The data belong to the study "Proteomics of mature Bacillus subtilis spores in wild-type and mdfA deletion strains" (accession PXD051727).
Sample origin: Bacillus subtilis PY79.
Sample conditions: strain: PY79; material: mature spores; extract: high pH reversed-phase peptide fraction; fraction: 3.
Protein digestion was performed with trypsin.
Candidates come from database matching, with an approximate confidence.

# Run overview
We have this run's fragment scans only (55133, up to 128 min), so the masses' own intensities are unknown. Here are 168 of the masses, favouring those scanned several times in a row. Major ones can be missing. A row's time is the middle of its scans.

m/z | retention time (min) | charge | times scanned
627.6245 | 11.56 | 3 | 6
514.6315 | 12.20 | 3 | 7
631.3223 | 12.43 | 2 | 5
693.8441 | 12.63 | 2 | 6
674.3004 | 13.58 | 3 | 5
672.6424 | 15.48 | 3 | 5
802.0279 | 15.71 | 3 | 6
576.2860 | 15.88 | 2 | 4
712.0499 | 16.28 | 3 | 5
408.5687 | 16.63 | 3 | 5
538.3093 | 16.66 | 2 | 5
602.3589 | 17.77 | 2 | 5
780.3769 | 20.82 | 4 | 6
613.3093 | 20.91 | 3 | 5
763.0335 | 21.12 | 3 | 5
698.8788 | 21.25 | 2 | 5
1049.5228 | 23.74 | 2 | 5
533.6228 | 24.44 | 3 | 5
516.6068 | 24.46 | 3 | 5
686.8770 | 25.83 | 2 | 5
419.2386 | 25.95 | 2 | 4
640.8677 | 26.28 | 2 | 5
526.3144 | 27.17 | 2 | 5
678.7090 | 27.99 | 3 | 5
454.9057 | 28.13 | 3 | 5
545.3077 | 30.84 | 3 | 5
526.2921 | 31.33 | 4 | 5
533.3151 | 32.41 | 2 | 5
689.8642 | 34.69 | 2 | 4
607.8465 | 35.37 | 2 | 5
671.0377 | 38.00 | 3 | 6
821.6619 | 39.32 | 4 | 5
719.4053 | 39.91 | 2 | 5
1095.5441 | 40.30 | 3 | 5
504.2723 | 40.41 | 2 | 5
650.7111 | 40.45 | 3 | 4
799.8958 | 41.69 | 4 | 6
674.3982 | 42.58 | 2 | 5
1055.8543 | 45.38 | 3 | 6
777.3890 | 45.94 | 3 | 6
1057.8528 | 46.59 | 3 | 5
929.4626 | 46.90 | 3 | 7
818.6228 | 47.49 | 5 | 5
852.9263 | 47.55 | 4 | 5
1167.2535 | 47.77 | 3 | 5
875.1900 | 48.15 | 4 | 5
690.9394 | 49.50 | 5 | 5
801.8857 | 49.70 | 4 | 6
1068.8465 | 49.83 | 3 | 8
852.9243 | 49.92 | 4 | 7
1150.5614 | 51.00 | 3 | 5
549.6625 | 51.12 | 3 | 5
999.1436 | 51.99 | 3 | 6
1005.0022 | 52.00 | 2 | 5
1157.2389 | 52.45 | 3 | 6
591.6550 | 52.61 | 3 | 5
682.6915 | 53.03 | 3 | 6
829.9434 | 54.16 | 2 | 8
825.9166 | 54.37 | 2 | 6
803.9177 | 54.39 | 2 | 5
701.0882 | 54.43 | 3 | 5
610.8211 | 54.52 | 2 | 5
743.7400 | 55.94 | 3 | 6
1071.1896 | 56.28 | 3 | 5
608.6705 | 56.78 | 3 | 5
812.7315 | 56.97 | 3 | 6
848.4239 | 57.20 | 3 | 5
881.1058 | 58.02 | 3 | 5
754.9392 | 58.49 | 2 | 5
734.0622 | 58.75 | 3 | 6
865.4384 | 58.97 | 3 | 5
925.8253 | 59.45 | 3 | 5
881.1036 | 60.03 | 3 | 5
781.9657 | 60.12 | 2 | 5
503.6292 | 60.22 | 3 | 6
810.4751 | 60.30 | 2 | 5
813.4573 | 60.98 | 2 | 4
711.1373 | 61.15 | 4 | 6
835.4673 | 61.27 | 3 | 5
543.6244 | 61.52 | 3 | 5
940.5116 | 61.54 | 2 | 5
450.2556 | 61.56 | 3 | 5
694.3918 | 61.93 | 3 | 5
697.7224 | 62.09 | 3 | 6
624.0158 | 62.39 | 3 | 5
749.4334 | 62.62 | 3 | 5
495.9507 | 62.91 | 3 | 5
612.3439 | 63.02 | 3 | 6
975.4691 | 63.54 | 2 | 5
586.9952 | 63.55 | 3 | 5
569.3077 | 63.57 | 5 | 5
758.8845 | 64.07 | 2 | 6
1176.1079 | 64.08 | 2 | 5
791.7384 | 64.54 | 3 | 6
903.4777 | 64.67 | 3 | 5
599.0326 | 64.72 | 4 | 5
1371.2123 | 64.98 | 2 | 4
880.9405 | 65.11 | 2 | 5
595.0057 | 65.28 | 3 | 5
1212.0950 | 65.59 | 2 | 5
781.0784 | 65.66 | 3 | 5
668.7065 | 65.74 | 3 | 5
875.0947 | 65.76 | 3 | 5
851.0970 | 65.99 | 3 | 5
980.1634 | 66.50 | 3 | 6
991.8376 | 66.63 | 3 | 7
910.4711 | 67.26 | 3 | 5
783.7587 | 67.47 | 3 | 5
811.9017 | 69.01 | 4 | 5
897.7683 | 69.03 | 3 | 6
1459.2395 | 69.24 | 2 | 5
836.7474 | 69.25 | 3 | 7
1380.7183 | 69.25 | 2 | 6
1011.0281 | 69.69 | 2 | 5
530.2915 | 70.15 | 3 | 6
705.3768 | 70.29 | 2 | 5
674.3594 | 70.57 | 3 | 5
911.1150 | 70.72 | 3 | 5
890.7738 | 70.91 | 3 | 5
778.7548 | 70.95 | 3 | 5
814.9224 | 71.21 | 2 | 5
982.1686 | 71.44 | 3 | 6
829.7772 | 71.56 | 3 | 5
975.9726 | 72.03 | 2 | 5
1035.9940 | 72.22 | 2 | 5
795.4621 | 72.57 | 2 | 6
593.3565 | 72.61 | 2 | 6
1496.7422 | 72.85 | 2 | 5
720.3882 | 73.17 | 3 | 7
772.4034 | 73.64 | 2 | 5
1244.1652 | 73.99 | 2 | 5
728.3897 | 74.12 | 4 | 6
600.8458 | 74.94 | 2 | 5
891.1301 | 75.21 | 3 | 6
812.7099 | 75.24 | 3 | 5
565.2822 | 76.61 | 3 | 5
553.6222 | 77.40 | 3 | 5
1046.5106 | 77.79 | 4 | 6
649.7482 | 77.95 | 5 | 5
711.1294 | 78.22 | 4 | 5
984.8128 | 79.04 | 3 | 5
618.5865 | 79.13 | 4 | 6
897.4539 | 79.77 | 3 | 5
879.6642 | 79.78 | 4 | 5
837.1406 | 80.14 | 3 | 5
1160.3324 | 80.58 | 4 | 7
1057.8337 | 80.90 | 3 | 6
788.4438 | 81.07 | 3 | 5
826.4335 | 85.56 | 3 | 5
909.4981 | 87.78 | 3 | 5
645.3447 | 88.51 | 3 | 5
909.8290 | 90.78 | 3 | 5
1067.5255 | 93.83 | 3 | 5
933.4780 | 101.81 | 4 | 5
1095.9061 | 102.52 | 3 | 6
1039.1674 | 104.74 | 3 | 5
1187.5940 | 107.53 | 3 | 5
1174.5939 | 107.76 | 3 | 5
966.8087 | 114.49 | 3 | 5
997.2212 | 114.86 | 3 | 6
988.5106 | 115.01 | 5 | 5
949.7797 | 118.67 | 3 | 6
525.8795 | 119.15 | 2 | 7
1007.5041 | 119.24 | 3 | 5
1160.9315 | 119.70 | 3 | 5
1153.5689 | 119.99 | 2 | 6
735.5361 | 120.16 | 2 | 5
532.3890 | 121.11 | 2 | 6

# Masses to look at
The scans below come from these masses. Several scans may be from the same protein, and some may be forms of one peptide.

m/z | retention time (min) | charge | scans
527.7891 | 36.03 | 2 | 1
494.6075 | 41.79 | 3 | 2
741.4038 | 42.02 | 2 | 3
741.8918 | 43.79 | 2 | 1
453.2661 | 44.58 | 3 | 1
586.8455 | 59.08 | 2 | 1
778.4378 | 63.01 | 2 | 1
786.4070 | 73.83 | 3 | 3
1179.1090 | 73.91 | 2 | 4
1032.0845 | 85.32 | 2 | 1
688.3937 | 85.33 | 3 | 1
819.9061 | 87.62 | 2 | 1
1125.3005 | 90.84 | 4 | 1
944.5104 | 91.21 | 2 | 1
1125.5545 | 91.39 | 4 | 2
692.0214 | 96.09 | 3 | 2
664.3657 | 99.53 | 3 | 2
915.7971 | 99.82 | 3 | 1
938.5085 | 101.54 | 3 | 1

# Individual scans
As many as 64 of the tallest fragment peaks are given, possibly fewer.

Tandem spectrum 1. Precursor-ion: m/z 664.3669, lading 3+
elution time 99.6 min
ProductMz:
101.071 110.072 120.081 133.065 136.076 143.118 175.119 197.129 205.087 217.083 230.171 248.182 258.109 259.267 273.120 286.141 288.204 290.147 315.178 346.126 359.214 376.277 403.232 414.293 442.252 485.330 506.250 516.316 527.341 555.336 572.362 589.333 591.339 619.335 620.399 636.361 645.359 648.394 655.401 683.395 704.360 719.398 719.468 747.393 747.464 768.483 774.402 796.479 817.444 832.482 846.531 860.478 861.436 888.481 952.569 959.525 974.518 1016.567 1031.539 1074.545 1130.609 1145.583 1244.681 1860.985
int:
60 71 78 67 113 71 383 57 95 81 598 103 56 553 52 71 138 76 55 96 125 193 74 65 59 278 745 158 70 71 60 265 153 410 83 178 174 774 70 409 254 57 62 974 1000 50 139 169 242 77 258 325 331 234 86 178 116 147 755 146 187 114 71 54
Candidate sequences:
- (+229.16)-LAAYVVADAAIDTAELR [90%]
Protein: Dimodular nonribosomal peptide synthase (dhbF, P45745)
Fragment assignments:
mz,ion
136.08,imm. Y
175.12,y1
230.17,tag ion
258.11,int(ADA)
286.14,int(VAD)
288.20,y2
414.29,b2
485.33,b3
589.33,y5
620.40,a4
648.39,b4
704.36,y6
719.47,a5
747.46,b5
817.44,y7
846.53,b6
888.48,y8
959.53,y9
1074.55,y10
1145.58,y11
Further peaks fit a co-eluting peptide: (+229.16)-EM(+15.99)LQLVGLSEELLDR, charge 3, m/z 664.03; its peaks: y2 290.15, y3 403.23, b2 506.25, y4 516.32, b3 619.34, y5 645.36, b4 747.39, y6 774.40, b5 860.48, y7 861.44, y8 974.52, b7 1016.57, y9 1031.54, y10 1130.61

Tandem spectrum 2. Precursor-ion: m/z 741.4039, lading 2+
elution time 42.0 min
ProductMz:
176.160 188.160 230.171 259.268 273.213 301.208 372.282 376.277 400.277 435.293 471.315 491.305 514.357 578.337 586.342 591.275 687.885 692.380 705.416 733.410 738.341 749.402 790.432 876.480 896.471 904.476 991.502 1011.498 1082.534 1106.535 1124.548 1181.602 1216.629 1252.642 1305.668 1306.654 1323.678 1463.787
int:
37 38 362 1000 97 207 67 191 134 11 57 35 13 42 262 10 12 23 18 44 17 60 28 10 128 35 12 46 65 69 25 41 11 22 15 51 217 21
Candidate sequences:
- (+229.16)-AVADFGNSDK(+229.16) [99%]
Protein: Uncharacterized serine protease YyxA (yyxA, P39668)
Fragment assignments:
mz,ion
230.17,tag ion
273.21,a1
301.21,b1
372.28,a2
376.28,y1
400.28,b2
471.32,b3
491.31,y2
578.34,y3
586.34,b4
692.38,y4
705.42,a5
733.41,b5
749.40,y5
790.43,b6
876.48,a7
896.47,y6
904.48,b7
991.50,b8
1011.50,y7
1082.53,y8
1106.54,b9
1181.60,y9

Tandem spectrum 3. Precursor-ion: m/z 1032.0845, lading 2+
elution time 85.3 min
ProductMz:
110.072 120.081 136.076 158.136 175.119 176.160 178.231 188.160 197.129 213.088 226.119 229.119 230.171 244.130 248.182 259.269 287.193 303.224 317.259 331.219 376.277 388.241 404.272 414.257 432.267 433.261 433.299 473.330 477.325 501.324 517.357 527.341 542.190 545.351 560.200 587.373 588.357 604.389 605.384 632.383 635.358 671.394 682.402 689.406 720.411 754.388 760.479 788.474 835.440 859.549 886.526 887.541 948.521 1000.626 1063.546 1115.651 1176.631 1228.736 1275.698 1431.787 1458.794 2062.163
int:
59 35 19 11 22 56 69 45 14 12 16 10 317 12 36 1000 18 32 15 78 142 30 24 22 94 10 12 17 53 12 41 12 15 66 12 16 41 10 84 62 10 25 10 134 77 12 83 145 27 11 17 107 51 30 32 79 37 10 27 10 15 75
Candidate sequences:
- (+229.16)-TTLSGVVIDIDDQTK(+229.16) [99%]
Protein: 2',3'-cyclic-nucleotide 2'-phosphodiesterase (ymdB, O31775)
Fragment assignments:
mz,ion
226.12,int(SGV-H2O)
229.12,int(ID)
230.17,tag ion
244.13,int(SGV)
303.22,a1
331.22,b1
376.28,y1
404.27,a2
414.26,b2-H2O
432.27,b2
477.33,y2
517.36,a3
527.34,b3-H2O
545.35,b3
587.37,y3-H2O
588.36,y3-NH3
604.39,a4
605.38,y3
632.38,b4
671.39,b5-H2O
689.41,b5
720.41,y4
760.48,a6
788.47,b6
835.44,y5
859.55,a7
887.54,b7
948.52,y6
1000.63,b8
1063.55,y7
1115.65,b9
1176.63,y8
1228.74,b10
1275.70,y9
1431.79,y11
1458.79,b12

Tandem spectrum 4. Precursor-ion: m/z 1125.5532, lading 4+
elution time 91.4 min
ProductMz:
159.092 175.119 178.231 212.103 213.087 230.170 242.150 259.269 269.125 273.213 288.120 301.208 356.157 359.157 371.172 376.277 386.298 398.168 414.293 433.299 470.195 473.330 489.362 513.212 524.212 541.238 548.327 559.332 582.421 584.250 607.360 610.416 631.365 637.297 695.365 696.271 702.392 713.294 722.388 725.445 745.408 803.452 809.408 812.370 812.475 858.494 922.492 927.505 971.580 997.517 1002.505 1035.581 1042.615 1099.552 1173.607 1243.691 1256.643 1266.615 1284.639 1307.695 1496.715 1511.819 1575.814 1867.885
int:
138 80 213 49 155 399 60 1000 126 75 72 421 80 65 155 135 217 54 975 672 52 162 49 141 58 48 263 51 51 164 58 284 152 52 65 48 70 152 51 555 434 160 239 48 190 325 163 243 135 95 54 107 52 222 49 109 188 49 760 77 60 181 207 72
Candidate sequences:
- (+229.16)-AIPVDSN(+0.98)GDGQPDWNAEVLQTDAAINPGNSGGALLNM(+15.99)DGK(+229.16) as its M+2 isotope [90%]
Protein: Uncharacterized serine protease YyxA (yyxA, P39668)
Fragment assignments:
mz,ion
159.09,imm. W
212.10,int(NP)
213.09,int(PD)
230.17,tag ion
242.15,int(LQ)
269.13,int(NPG)
273.21,a1
288.12,int(TDA)
301.21,b1
356.16,int(PGNS)
359.16,int(TDAA)
376.28,y1
386.30,a2
398.17,int(DGQP)
414.29,b2
433.30,y2
513.21,int(PDWN)
548.33,y3
582.42,a4
584.25,int(PDWNA)
610.42,b4
631.37,y4-CH4SO
695.37,y4
713.29,int(PDWNAE)
725.45,b5
745.41,y5-CH4SO
809.41,y5
812.48,b6
858.49,y6-CH4SO
922.49,y6
927.51,b7
971.58,y7-CH4SO
1035.58,y7
1042.62,y8-CH4SO
1099.55,b9
1243.69,y11-CH4SO
1256.64,a11
1266.62,b11-H2O
1284.64,b11
1307.70,y11
1496.72,b13
1511.82,y14-CH4SO
1575.81,y14
1867.89,b16

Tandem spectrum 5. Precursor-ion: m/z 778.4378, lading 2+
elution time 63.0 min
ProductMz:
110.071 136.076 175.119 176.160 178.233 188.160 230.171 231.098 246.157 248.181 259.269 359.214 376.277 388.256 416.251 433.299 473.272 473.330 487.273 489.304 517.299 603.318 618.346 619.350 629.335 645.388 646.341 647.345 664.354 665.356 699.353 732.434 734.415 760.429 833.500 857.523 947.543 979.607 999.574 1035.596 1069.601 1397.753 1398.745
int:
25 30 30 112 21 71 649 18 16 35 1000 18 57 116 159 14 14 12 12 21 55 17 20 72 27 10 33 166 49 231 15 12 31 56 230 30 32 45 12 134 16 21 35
Candidate sequences:
- (+229.16)-EQPDLGQALSLR [90%]
Protein: Dimodular nonribosomal peptide synthase (dhbF, P45745)
Fragment assignments:
mz,ion
175.12,y1
230.17,tag ion
359.21,b1
487.27,b2
699.35,b4
857.52,y8
1069.60,y10

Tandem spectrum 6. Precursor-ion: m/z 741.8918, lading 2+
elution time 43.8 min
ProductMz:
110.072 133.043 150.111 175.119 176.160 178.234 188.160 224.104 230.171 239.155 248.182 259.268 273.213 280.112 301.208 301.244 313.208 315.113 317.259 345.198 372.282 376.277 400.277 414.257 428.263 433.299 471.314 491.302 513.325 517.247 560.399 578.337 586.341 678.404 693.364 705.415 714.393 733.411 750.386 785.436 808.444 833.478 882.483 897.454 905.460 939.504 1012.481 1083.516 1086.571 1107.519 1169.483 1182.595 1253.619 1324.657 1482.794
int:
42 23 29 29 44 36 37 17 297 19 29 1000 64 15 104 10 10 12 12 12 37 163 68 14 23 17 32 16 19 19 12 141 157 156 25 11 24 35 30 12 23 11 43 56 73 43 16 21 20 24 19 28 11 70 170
Relative to scan 2, this peptide measures about 0.98 Da heavier. The peaks in common include that scan's b1, b2, b3, b4, b5, y1, y2 and y3. Shifted by that mass: that scan's b7 to 905.46, b9 to 1107.52, y4 to 693.36, y5 to 750.39, y6 to 897.45.
Candidate sequences:
- (+229.16)-AVADFGN(+0.98)SDK(+229.16) [99%]
Protein: Uncharacterized serine protease YyxA (yyxA, P39668)
Fragment assignments:
mz,ion
230.17,tag ion
273.21,a1
301.21,b1
372.28,a2
376.28,y1
400.28,b2
471.31,b3
491.30,y2
578.34,y3
586.34,b4
693.36,y4
705.42,a5
733.41,b5
750.39,y5
897.45,y6
905.46,b7
1012.48,y7
1083.52,y8
1107.52,b9
1182.60,y9
1482.79,parent

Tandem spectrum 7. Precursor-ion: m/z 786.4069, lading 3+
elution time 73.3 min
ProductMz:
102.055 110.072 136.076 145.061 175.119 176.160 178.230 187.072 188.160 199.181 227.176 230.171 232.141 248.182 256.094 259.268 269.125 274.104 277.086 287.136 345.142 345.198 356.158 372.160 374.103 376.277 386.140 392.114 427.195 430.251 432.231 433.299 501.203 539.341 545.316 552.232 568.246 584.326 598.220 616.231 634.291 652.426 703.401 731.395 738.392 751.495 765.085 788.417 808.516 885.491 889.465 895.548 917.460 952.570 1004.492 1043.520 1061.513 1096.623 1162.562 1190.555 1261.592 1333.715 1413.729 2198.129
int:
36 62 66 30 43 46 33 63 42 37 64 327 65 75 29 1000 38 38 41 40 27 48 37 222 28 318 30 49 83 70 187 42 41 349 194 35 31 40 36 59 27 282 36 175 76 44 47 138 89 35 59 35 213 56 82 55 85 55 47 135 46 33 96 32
Candidate sequences:
- (+229.16)-SDIWGESGEAGSGSGVIYK(+229.16) [99%]
Protein: Uncharacterized serine protease YyxA (yyxA, P39668)
Fragment assignments:
mz,ion
102.06,imm. E
136.08,imm. Y
145.06,int(SG)
187.07,int(GE)
230.17,tag ion
256.09,int(GES-H2O)
274.10,int(GES)
345.14,int(SGEA)
376.28,y1
432.23,b2
539.34,y2
545.32,b3
652.43,y3
703.40,a4
731.40,b4
751.50,y4
788.42,b5
808.52,y5
889.47,a6
895.55,y6
917.46,b6
952.57,y7
1004.49,b7
1061.51,b8
1096.62,y9
1162.56,a9
1190.56,b9
1261.59,b10

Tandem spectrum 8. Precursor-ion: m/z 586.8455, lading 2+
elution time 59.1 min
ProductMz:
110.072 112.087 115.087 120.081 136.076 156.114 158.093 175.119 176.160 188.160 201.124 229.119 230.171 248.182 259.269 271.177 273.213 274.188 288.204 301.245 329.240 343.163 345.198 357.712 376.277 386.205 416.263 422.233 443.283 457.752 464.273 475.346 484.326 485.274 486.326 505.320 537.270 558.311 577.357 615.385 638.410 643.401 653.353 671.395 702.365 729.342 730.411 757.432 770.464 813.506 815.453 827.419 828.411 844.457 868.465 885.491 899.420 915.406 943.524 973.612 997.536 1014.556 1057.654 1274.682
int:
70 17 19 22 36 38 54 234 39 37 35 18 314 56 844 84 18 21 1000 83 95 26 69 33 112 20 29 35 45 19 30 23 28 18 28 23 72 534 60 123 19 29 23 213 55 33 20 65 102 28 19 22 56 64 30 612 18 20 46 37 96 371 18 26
Candidate sequences:
- (+229.16)-VNDIVDLR [99%]
Protein: Uncharacterized serine protease YyxA (yyxA, P39668)
Fragment assignments:
mz,ion
112.09,imm. R-NH3
158.09,y1-NH3
175.12,y1
201.12,int(DI-CO)
229.12,int(DI)
230.17,tag ion
271.18,y2-NH3
288.20,y2
301.25,a1
329.24,b1
343.16,int(NDI)
386.21,y3-NH3
443.28,b2
485.27,y4-NH3
558.31,b3
615.39,y5
643.40,a4
671.40,b4
730.41,y6
770.46,b5
844.46,y7
868.47,b6-NH3
885.49,b6

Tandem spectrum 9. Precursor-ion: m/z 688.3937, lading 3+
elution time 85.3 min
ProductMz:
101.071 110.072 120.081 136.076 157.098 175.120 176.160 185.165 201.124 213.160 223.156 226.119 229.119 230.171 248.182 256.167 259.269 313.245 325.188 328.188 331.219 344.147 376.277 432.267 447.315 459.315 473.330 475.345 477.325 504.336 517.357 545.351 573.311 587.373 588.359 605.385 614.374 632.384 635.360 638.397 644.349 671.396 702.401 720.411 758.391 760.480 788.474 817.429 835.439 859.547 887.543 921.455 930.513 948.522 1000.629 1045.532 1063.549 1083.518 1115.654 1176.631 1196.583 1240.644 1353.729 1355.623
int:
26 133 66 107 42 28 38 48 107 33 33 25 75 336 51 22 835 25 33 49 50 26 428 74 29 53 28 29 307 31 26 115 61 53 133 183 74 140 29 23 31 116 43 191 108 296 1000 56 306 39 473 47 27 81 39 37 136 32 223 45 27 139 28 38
The same neutral mass as scan 3, at another charge and at about the same time. Recurring here: scan 3's y1, y2, y3, y4, y5, y6, y7 and y8.
Candidate sequences:
- (+229.16)-TTLSGVVIDIDDQTK(+229.16) [99%]
Protein: 2',3'-cyclic-nucleotide 2'-phosphodiesterase (ymdB, O31775)
Fragment assignments:
mz,ion
101.07,imm. Q
157.10,int(GV)
185.17,int(VI-CO)
201.12,int(LS)
213.16,int(VI)
229.12,int(ID)
230.17,tag ion
256.17,int(GVV)
328.19,int(VID)
331.22,b1
344.15,int(DID)
376.28,y1
432.27,b2
459.32,y2-H2O
477.33,y2
517.36,a3
545.35,b3
587.37,y3-H2O
588.36,y3-NH3
605.39,y3
614.37,b4-H2O
632.38,b4
671.40,b5-H2O
702.40,y4-H2O
720.41,y4
760.48,a6
788.47,b6
817.43,y5-H2O
835.44,y5
859.55,a7
887.54,b7
930.51,y6-H2O
948.52,y6
1000.63,b8
1045.53,y7-H2O
1063.55,y7
1115.65,b9
1176.63,y8

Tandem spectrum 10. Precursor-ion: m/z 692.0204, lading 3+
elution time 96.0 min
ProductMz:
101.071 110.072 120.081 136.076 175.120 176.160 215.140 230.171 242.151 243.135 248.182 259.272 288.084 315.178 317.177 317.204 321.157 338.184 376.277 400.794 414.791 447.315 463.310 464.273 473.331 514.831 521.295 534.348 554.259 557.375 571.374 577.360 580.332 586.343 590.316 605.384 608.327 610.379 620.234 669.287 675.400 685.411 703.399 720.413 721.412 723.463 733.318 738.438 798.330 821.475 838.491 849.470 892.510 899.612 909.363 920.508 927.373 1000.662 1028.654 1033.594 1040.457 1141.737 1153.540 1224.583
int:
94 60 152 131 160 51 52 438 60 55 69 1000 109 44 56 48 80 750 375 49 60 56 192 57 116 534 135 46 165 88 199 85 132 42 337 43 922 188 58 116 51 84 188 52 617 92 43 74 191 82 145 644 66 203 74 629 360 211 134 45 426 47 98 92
Candidate sequences:
- (+229.16)-SFGSLQAILEEDTDYR as its M+1 isotope [99%]
Protein: Dimodular nonribosomal peptide synthase (dhbF, P45745)
Fragment assignments:
mz,ion
101.07,imm. Q
120.08,imm. F
136.08,imm. Y
175.12,y1
215.14,int(LE-CO)
230.17,tag ion
242.15,int(LQ)
243.14,int(LE)
317.20,b1
321.16,y2-NH3
338.18,y2
464.27,b2
521.30,b3
554.26,y4
580.33,a4
590.32,b4-H2O
608.33,b4
669.29,y5
703.40,b5-H2O
721.41,b5
798.33,y6
821.48,a6
849.47,b6
892.51,a7
909.36,y7-H2O
920.51,b7
927.37,y7
1033.59,b8
1040.46,y8
1153.54,y9
1224.58,y10

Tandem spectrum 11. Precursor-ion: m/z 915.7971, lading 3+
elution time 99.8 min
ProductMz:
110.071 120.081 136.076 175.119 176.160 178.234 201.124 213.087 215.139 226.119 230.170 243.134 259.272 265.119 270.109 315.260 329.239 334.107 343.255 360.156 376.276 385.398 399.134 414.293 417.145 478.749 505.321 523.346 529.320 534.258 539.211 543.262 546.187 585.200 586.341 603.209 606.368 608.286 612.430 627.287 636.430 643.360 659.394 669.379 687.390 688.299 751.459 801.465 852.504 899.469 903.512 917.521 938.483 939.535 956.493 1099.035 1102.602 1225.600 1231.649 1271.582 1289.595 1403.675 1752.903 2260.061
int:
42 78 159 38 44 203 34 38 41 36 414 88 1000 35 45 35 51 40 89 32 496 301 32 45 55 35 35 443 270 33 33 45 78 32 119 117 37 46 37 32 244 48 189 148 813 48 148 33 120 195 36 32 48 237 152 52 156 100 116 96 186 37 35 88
Candidate sequences:
- (+229.16)-LADGTPNGM(+15.99)EGLLEYSTDLFK(+229.16) [90%]
Protein: Dimodular nonribosomal peptide synthase (dhbF, P45745)
Fragment assignments:
mz,ion
120.08,imm. F
136.08,imm. Y
215.14,int(LE-CO)
230.17,tag ion
243.13,int(LE)
315.26,a1
334.11,int(GM(+15.99)E)
343.26,b1
376.28,y1
414.29,b2
523.35,y2
529.32,b3
586.34,b4
636.43,y3
659.39,a5
669.38,b5-H2O
687.39,b5
751.46,y4
852.50,y5
938.48,b8-NH3
939.54,y6
1102.60,y7
1231.65,y8
1271.58,b11-NH3

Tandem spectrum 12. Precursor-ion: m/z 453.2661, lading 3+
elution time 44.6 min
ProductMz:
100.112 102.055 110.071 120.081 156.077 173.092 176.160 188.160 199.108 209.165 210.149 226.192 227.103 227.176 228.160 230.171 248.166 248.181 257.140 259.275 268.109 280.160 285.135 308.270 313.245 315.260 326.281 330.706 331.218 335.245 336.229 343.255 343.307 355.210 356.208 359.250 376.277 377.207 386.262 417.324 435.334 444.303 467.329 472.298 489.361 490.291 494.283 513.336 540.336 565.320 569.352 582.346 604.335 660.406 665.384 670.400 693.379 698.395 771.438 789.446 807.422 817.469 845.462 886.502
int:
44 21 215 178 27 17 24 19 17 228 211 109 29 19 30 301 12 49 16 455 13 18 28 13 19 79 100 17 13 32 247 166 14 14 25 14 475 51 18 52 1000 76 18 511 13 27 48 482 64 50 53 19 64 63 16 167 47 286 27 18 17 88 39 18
Candidate sequences:
- (+229.16)-IEPEFHK(+229.16) [99%]
Protein: Dimodular nonribosomal peptide synthase (dhbF, P45745)
Fragment assignments:
mz,ion
102.06,imm. E
110.07,imm. H
120.08,imm. F
199.11,int(EP-CO)
227.10,int(EP)
230.17,tag ion
257.14,int(FH-CO)
285.14,int(FH)
315.26,a1
330.71,y3++
343.26,b1
359.25,y1-NH3
376.28,y1
444.30,a2
472.30,b2
513.34,y2
569.35,b3
660.41,y3
670.40,a4
698.40,b4
771.44,y4-H2O
789.45,y4
817.47,a5
845.46,b5
886.50,y5

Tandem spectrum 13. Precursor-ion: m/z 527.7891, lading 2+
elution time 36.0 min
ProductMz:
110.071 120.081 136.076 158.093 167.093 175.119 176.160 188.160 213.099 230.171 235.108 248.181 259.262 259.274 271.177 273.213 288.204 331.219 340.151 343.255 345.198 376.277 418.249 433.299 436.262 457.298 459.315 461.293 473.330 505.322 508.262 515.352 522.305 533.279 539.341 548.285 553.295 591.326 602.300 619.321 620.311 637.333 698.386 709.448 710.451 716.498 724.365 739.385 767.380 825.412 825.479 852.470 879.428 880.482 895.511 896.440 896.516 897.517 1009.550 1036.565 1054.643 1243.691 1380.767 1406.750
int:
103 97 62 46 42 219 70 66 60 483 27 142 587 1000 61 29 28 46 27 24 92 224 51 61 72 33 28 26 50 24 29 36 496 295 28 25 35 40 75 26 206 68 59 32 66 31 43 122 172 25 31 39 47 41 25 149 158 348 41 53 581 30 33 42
Candidate sequences:
- (+229.16)-TSN(+0.98)SFLR [99%]
Protein: Dimodular nonribosomal peptide synthase (dhbF, P45745)
Fragment assignments:
mz,ion
120.08,imm. F
158.09,y1-NH3
175.12,y1
230.17,tag ion
271.18,y2-NH3
288.20,y2
331.22,b1
418.25,b2
522.31,y4
533.28,b3
602.30,b4-H2O
619.32,y5-H2O
620.31,b4
637.33,y5
724.37,y6
739.39,a5
767.38,b5

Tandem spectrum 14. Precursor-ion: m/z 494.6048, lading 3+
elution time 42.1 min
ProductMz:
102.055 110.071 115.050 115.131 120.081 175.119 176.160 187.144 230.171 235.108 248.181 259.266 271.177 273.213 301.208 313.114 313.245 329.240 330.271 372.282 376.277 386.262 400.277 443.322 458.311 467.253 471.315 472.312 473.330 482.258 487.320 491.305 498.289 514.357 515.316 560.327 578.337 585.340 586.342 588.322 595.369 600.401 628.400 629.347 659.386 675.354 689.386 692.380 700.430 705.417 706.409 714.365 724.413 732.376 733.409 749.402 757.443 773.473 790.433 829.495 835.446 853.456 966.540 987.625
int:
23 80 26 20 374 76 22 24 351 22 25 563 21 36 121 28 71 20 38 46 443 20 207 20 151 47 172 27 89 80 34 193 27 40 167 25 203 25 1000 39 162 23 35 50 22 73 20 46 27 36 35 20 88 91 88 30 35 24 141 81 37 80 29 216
Same neutral mass as scan 2, at another charge and at about the same time. Shared peaks include scan 2's b4, b5, b6, y1, y2, y3, y4 and y5.
Candidate sequences:
- (+229.16)-AVADFGNSDK(+229.16) [99%]
Protein: Uncharacterized serine protease YyxA (yyxA, P39668)
Fragment assignments:
mz,ion
120.08,imm. F
230.17,tag ion
273.21,a1
301.21,b1
372.28,a2
376.28,y1
400.28,b2
443.32,a3
471.32,b3
491.31,y2
560.33,y3-H2O
578.34,y3
586.34,b4
675.35,y4-NH3
692.38,y4
705.42,a5
732.38,y5-NH3
733.41,b5
749.40,y5
790.43,b6

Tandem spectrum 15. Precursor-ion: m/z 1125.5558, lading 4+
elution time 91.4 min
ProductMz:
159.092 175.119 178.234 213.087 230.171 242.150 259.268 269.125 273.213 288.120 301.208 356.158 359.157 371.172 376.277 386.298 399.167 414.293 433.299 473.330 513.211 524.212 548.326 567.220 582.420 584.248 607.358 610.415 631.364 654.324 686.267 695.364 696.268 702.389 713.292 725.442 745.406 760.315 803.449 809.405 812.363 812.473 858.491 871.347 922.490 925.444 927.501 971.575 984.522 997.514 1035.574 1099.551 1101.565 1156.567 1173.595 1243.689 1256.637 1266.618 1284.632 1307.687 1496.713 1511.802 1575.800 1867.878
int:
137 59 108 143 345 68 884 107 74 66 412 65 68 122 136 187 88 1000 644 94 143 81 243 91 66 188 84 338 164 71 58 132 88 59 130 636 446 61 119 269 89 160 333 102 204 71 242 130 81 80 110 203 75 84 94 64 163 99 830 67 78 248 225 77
Candidate sequences:
- (+229.16)-AIPVDSN(+0.98)GDGQPDWNAEVLQTDAAINPGNSGGALLNM(+15.99)DGK(+229.16) as its M+2 isotope [90%]
Protein: Uncharacterized serine protease YyxA (yyxA, P39668)
Fragment assignments:
mz,ion
159.09,imm. W
213.09,int(PD)
230.17,tag ion
242.15,int(LQ)
269.13,int(NPG)
273.21,a1
288.12,int(TDA)
301.21,b1
356.16,int(PGNS)
359.16,int(TDAA)
376.28,y1
386.30,a2
399.17,int(PDW)
414.29,b2
433.30,y2
513.21,int(PDWN)
548.33,y3
582.42,a4
584.25,int(PDWNA)
610.42,b4
631.36,y4-CH4SO
695.36,y4
713.29,int(PDWNAE)
725.44,b5
745.41,y5-CH4SO
809.41,y5
812.47,b6
858.49,y6-CH4SO
922.49,y6
927.50,b7
971.58,y7-CH4SO
984.52,b8
1035.57,y7
1099.55,b9
1156.57,b10
1243.69,y11-CH4SO
1256.64,a11
1266.62,b11-H2O
1284.63,b11
1307.69,y11
1496.71,b13
1511.80,y14-CH4SO
1575.80,y14
1867.88,b16

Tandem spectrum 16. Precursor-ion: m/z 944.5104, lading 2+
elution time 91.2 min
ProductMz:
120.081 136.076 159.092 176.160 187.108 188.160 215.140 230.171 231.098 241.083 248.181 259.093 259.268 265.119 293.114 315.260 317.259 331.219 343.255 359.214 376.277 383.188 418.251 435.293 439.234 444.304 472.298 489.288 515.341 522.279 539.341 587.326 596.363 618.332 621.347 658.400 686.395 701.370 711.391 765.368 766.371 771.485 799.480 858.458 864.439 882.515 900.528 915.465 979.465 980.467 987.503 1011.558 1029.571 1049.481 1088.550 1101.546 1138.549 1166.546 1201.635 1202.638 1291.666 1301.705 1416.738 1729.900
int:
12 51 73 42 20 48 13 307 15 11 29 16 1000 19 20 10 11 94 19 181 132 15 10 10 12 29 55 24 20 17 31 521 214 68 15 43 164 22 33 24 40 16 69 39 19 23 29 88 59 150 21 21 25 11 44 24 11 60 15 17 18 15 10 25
Candidate sequences:
- (+229.16)-ELDVITEFDGYK(+229.16) as its M+1 isotope [99%]
Protein: Uncharacterized serine protease YyxA (yyxA, P39668)
Fragment assignments:
mz,ion
120.08,imm. F
136.08,imm. Y
215.14,int(IT)
230.17,tag ion
231.10,int(TE)
331.22,a1
359.21,b1
376.28,y1
444.30,a2
472.30,b2
539.34,y2
587.33,b3
596.36,y3
658.40,a4
686.40,b4
711.39,y4
771.49,a5
799.48,b5
858.46,y5
882.52,b6-H2O
900.53,b6
987.50,y6
1011.56,b7-H2O
1029.57,b7
1088.55,y7
1201.64,y8
1202.64,y8 isotope
1291.67,b9

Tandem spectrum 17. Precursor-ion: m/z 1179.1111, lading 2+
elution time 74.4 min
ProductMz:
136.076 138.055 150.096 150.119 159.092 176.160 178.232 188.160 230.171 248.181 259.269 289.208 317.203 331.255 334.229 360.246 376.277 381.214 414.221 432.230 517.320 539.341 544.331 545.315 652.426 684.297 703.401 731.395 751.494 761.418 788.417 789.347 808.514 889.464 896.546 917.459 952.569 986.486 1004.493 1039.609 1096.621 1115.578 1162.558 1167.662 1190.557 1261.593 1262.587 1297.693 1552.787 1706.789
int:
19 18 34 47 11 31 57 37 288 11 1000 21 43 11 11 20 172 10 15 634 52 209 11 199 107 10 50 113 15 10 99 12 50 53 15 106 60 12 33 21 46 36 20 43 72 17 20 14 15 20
Same neutral mass as scan 7, in a different charge state. The peaks in common include scan 7's b10, y1, y2, y3, y4, y5, y7 and y9.
Candidate sequences:
- (+229.16)-SDIWGESGEAGSGSGVIYK(+229.16) [99%]
Protein: Uncharacterized serine protease YyxA (yyxA, P39668)
Fragment assignments:
mz,ion
136.08,imm. Y
159.09,imm. W
230.17,tag ion
289.21,a1
317.20,b1
376.28,y1
414.22,b2-H2O
432.23,b2
517.32,a3
539.34,y2
545.32,b3
652.43,y3
703.40,a4
731.40,b4
751.49,y4
788.42,b5
808.51,y5
889.46,a6
917.46,b6
952.57,y7
986.49,b7-H2O
1004.49,b7
1039.61,y8
1096.62,y9
1162.56,a9
1167.66,y10
1190.56,b9
1261.59,b10
1262.59,b10 isotope
1552.79,y14-NH3

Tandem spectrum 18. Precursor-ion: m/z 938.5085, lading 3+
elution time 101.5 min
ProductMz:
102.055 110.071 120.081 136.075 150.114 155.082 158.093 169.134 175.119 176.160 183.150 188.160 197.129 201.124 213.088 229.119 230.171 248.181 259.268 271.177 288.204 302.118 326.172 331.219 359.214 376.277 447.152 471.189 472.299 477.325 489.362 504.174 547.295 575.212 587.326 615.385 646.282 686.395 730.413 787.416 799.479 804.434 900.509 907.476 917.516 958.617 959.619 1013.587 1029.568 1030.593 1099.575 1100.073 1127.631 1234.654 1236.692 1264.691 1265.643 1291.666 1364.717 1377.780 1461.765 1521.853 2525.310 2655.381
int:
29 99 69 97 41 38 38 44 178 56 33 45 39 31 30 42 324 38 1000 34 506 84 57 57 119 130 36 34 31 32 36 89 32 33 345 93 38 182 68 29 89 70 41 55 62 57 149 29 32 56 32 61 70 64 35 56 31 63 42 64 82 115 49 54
Candidate sequences:
- (+229.16)-ELDVITEFDGYK(+229.16)VN(+0.98)DIVDLR as its M+1 isotope [90%]
Protein: Uncharacterized serine protease YyxA (yyxA, P39668)
Fragment assignments:
mz,ion
102.06,imm. E
120.08,imm. F
136.08,imm. Y
158.09,y1-NH3
175.12,y1
230.17,tag ion
271.18,y2-NH3
288.20,y2
331.22,a1
359.21,b1
472.30,b2
587.33,b3
615.39,y5
686.40,b4
730.41,y6
799.48,b5
1029.57,b7
1099.58,b15++
1100.07,b15++ isotope
1291.67,b9
1521.85,y11
2525.31,b18

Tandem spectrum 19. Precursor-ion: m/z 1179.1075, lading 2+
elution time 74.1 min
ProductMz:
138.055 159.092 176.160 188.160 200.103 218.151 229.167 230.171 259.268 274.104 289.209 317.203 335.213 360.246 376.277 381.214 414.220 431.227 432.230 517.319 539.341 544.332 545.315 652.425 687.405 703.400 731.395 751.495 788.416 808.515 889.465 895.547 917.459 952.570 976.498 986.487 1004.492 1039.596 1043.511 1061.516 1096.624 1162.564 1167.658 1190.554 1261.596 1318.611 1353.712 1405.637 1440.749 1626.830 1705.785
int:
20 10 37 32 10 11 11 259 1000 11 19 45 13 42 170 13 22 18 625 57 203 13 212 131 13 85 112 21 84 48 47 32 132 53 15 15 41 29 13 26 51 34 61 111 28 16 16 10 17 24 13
The same neutral mass as scan 7, at another charge. The peaks in common include scan 7's y1, y2, y3, y4, y5, y6, y7 and y9.
Candidate sequences:
- (+229.16)-SDIWGESGEAGSGSGVIYK(+229.16) [99%]
Protein: Uncharacterized serine protease YyxA (yyxA, P39668)
Fragment assignments:
mz,ion
159.09,imm. W
230.17,tag ion
274.10,int(GES)
289.21,a1
317.20,b1
376.28,y1
414.22,b2-H2O
432.23,b2
517.32,a3
539.34,y2
545.32,b3
652.43,y3
703.40,a4
731.40,b4
751.50,y4
788.42,b5
808.52,y5
889.47,a6
895.55,y6
917.46,b6
952.57,y7
976.50,a7
986.49,b7-H2O
1004.49,b7
1039.60,y8
1043.51,b8-H2O
1061.52,b8
1096.62,y9
1162.56,a9
1167.66,y10
1190.55,b9
1261.60,b10
1318.61,b11
1405.64,b12
1440.75,y13
1626.83,y15
1705.79,b16

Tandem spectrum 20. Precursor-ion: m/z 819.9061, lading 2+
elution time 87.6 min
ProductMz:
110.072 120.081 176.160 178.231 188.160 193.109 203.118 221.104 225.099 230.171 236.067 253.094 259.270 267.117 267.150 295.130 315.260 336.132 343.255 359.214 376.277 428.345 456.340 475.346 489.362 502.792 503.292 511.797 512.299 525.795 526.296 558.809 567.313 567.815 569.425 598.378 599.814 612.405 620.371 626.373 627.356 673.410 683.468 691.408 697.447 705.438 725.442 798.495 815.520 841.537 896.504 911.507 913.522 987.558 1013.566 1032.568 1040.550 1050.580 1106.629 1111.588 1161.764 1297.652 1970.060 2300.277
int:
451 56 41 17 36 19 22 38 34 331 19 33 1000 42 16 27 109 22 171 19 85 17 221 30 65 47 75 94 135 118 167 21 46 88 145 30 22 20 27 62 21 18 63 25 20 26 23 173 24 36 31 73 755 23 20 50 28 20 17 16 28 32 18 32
Candidate sequences:
- (+229.16)-ILINDDHM(+15.99)FFE [99%]
Protein: 2',3'-cyclic-nucleotide 2'-phosphodiesterase (ymdB, O31775)
Fragment assignments:
mz,ion
110.07,imm. H
120.08,imm. F
225.10,int(DH-CO)
230.17,tag ion
253.09,int(DH)
295.13,y2
315.26,a1
343.26,b1
428.35,a2
456.34,b2
525.80,b7++
569.43,b3
683.47,b4
798.50,b5
896.50,b6-NH3
913.52,b6
1032.57,b7-H2O
1050.58,b7

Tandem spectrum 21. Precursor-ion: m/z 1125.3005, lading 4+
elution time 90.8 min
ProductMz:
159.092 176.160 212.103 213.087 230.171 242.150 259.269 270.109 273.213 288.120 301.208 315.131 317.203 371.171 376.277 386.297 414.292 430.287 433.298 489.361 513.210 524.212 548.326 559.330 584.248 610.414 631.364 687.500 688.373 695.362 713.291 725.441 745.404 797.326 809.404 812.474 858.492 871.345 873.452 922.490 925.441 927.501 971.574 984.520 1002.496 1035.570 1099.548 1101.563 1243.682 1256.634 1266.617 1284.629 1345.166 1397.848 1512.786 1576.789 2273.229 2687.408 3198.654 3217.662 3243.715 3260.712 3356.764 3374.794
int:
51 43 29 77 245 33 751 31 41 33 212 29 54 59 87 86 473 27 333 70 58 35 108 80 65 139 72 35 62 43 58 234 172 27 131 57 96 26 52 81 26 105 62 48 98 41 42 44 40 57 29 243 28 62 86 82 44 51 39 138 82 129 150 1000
Candidate sequences:
- (+229.16)-AIPVDSN(+0.98)GDGQPDWNAEVLQTDAAINPGN(+0.98)SGGALLNM(+15.99)DGK(+229.16) [70%]
- (+229.16)-AIPVDSN(+0.98)GDGQPDWNAEVLQTDAAINPGNSGGALLNM(+15.99)DGK(+229.16) as its M+1 isotope [10%]
- (+229.16)-AIPVDSN(+0.98)GDGQPDWN(+0.98)AEVLQTDAAINPGNSGGALLNM(+15.99)DGK(+229.16) [5%]
Protein: Uncharacterized serine protease YyxA (yyxA, P39668)
Fragment assignments for the first candidate:
mz,ion
159.09,imm. W
230.17,tag ion
242.15,int(GAL)
270.11,int(PGN(+0.98))
273.21,a1
288.12,int(TDA)
301.21,b1
315.13,int(NAE)
376.28,y1
386.30,a2
414.29,b2
433.30,y2
513.21,int(PDWN)
548.33,y3
584.25,int(PDWNA)
610.41,b4
631.36,y4-CH4SO
695.36,y4
713.29,int(PDWNAE)
725.44,b5
745.40,y5-CH4SO
809.40,y5
812.47,b6
858.49,y6-CH4SO
922.49,y6
927.50,b7
971.57,y7-CH4SO
984.52,b8
1035.57,y7
1099.55,b9
1243.68,y11-CH4SO
1256.63,a11
1266.62,b11-H2O
1284.63,b11
1512.79,y14-CH4SO
1576.79,y14

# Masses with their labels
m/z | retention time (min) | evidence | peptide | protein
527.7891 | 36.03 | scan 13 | (+229.16)-TSN(+0.98)SFLR | dhbF
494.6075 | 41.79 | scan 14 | (+229.16)-AVADFGNSDK(+229.16) | yyxA
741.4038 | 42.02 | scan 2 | (+229.16)-AVADFGNSDK(+229.16) | yyxA
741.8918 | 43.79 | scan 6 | (+229.16)-AVADFGN(+0.98)SDK(+229.16) | yyxA
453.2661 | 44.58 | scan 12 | (+229.16)-IEPEFHK(+229.16) | dhbF
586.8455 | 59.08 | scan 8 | (+229.16)-VNDIVDLR | yyxA
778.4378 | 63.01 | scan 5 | (+229.16)-EQPDLGQALSLR | dhbF
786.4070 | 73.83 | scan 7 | (+229.16)-SDIWGESGEAGSGSGVIYK(+229.16) | yyxA
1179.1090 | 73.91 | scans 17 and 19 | (+229.16)-SDIWGESGEAGSGSGVIYK(+229.16) | yyxA
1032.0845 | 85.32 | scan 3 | (+229.16)-TTLSGVVIDIDDQTK(+229.16) | ymdB
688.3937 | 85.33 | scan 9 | (+229.16)-TTLSGVVIDIDDQTK(+229.16) | ymdB
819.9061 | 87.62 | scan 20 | (+229.16)-ILINDDHM(+15.99)FFE | ymdB
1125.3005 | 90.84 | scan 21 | (+229.16)-AIPVDSN(+0.98)GDGQPDWNAEVLQTDAAINPGN(+0.98)SGGALLNM(+15.99)DGK(+229.16) (modification uncertain) | yyxA
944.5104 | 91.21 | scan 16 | (+229.16)-ELDVITEFDGYK(+229.16) as its M+1 isotope | yyxA
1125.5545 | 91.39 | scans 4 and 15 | (+229.16)-AIPVDSN(+0.98)GDGQPDWNAEVLQTDAAINPGNSGGALLNM(+15.99)DGK(+229.16) as its M+2 isotope | yyxA
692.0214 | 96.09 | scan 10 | (+229.16)-SFGSLQAILEEDTDYR as its M+1 isotope | dhbF
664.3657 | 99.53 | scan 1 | (+229.16)-LAAYVVADAAIDTAELR | dhbF
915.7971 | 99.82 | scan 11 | (+229.16)-LADGTPNGM(+15.99)EGLLEYSTDLFK(+229.16) | dhbF
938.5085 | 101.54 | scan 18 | (+229.16)-ELDVITEFDGYK(+229.16)VN(+0.98)DIVDLR as its M+1 isotope | yyxA

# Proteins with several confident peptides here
- Scans 1, 5, 10, 11, 12 and 13: 6 peptides of Dimodular nonribosomal peptide synthase (dhbF, P45745). These scans cover residues 172-187, 219-225, 897-913, 1278-1284, 1440-1460 and 1776-1787 of its 2378 residues.
- Scans 2, 4, 6, 7, 8, 14, 15, 16, 17, 18, 19 and 21: 6 peptides of Uncharacterized serine protease YyxA (yyxA, P39668). These scans cover residues 98-116, 172-181, 214-253 and 344-363 of its 400 residues.
- Scans 3, 9 and 20: 2 peptides of 2',3'-cyclic-nucleotide 2'-phosphodiesterase (ymdB, O31775). These scans cover residues 232-246 and 254-264 of its 264 residues.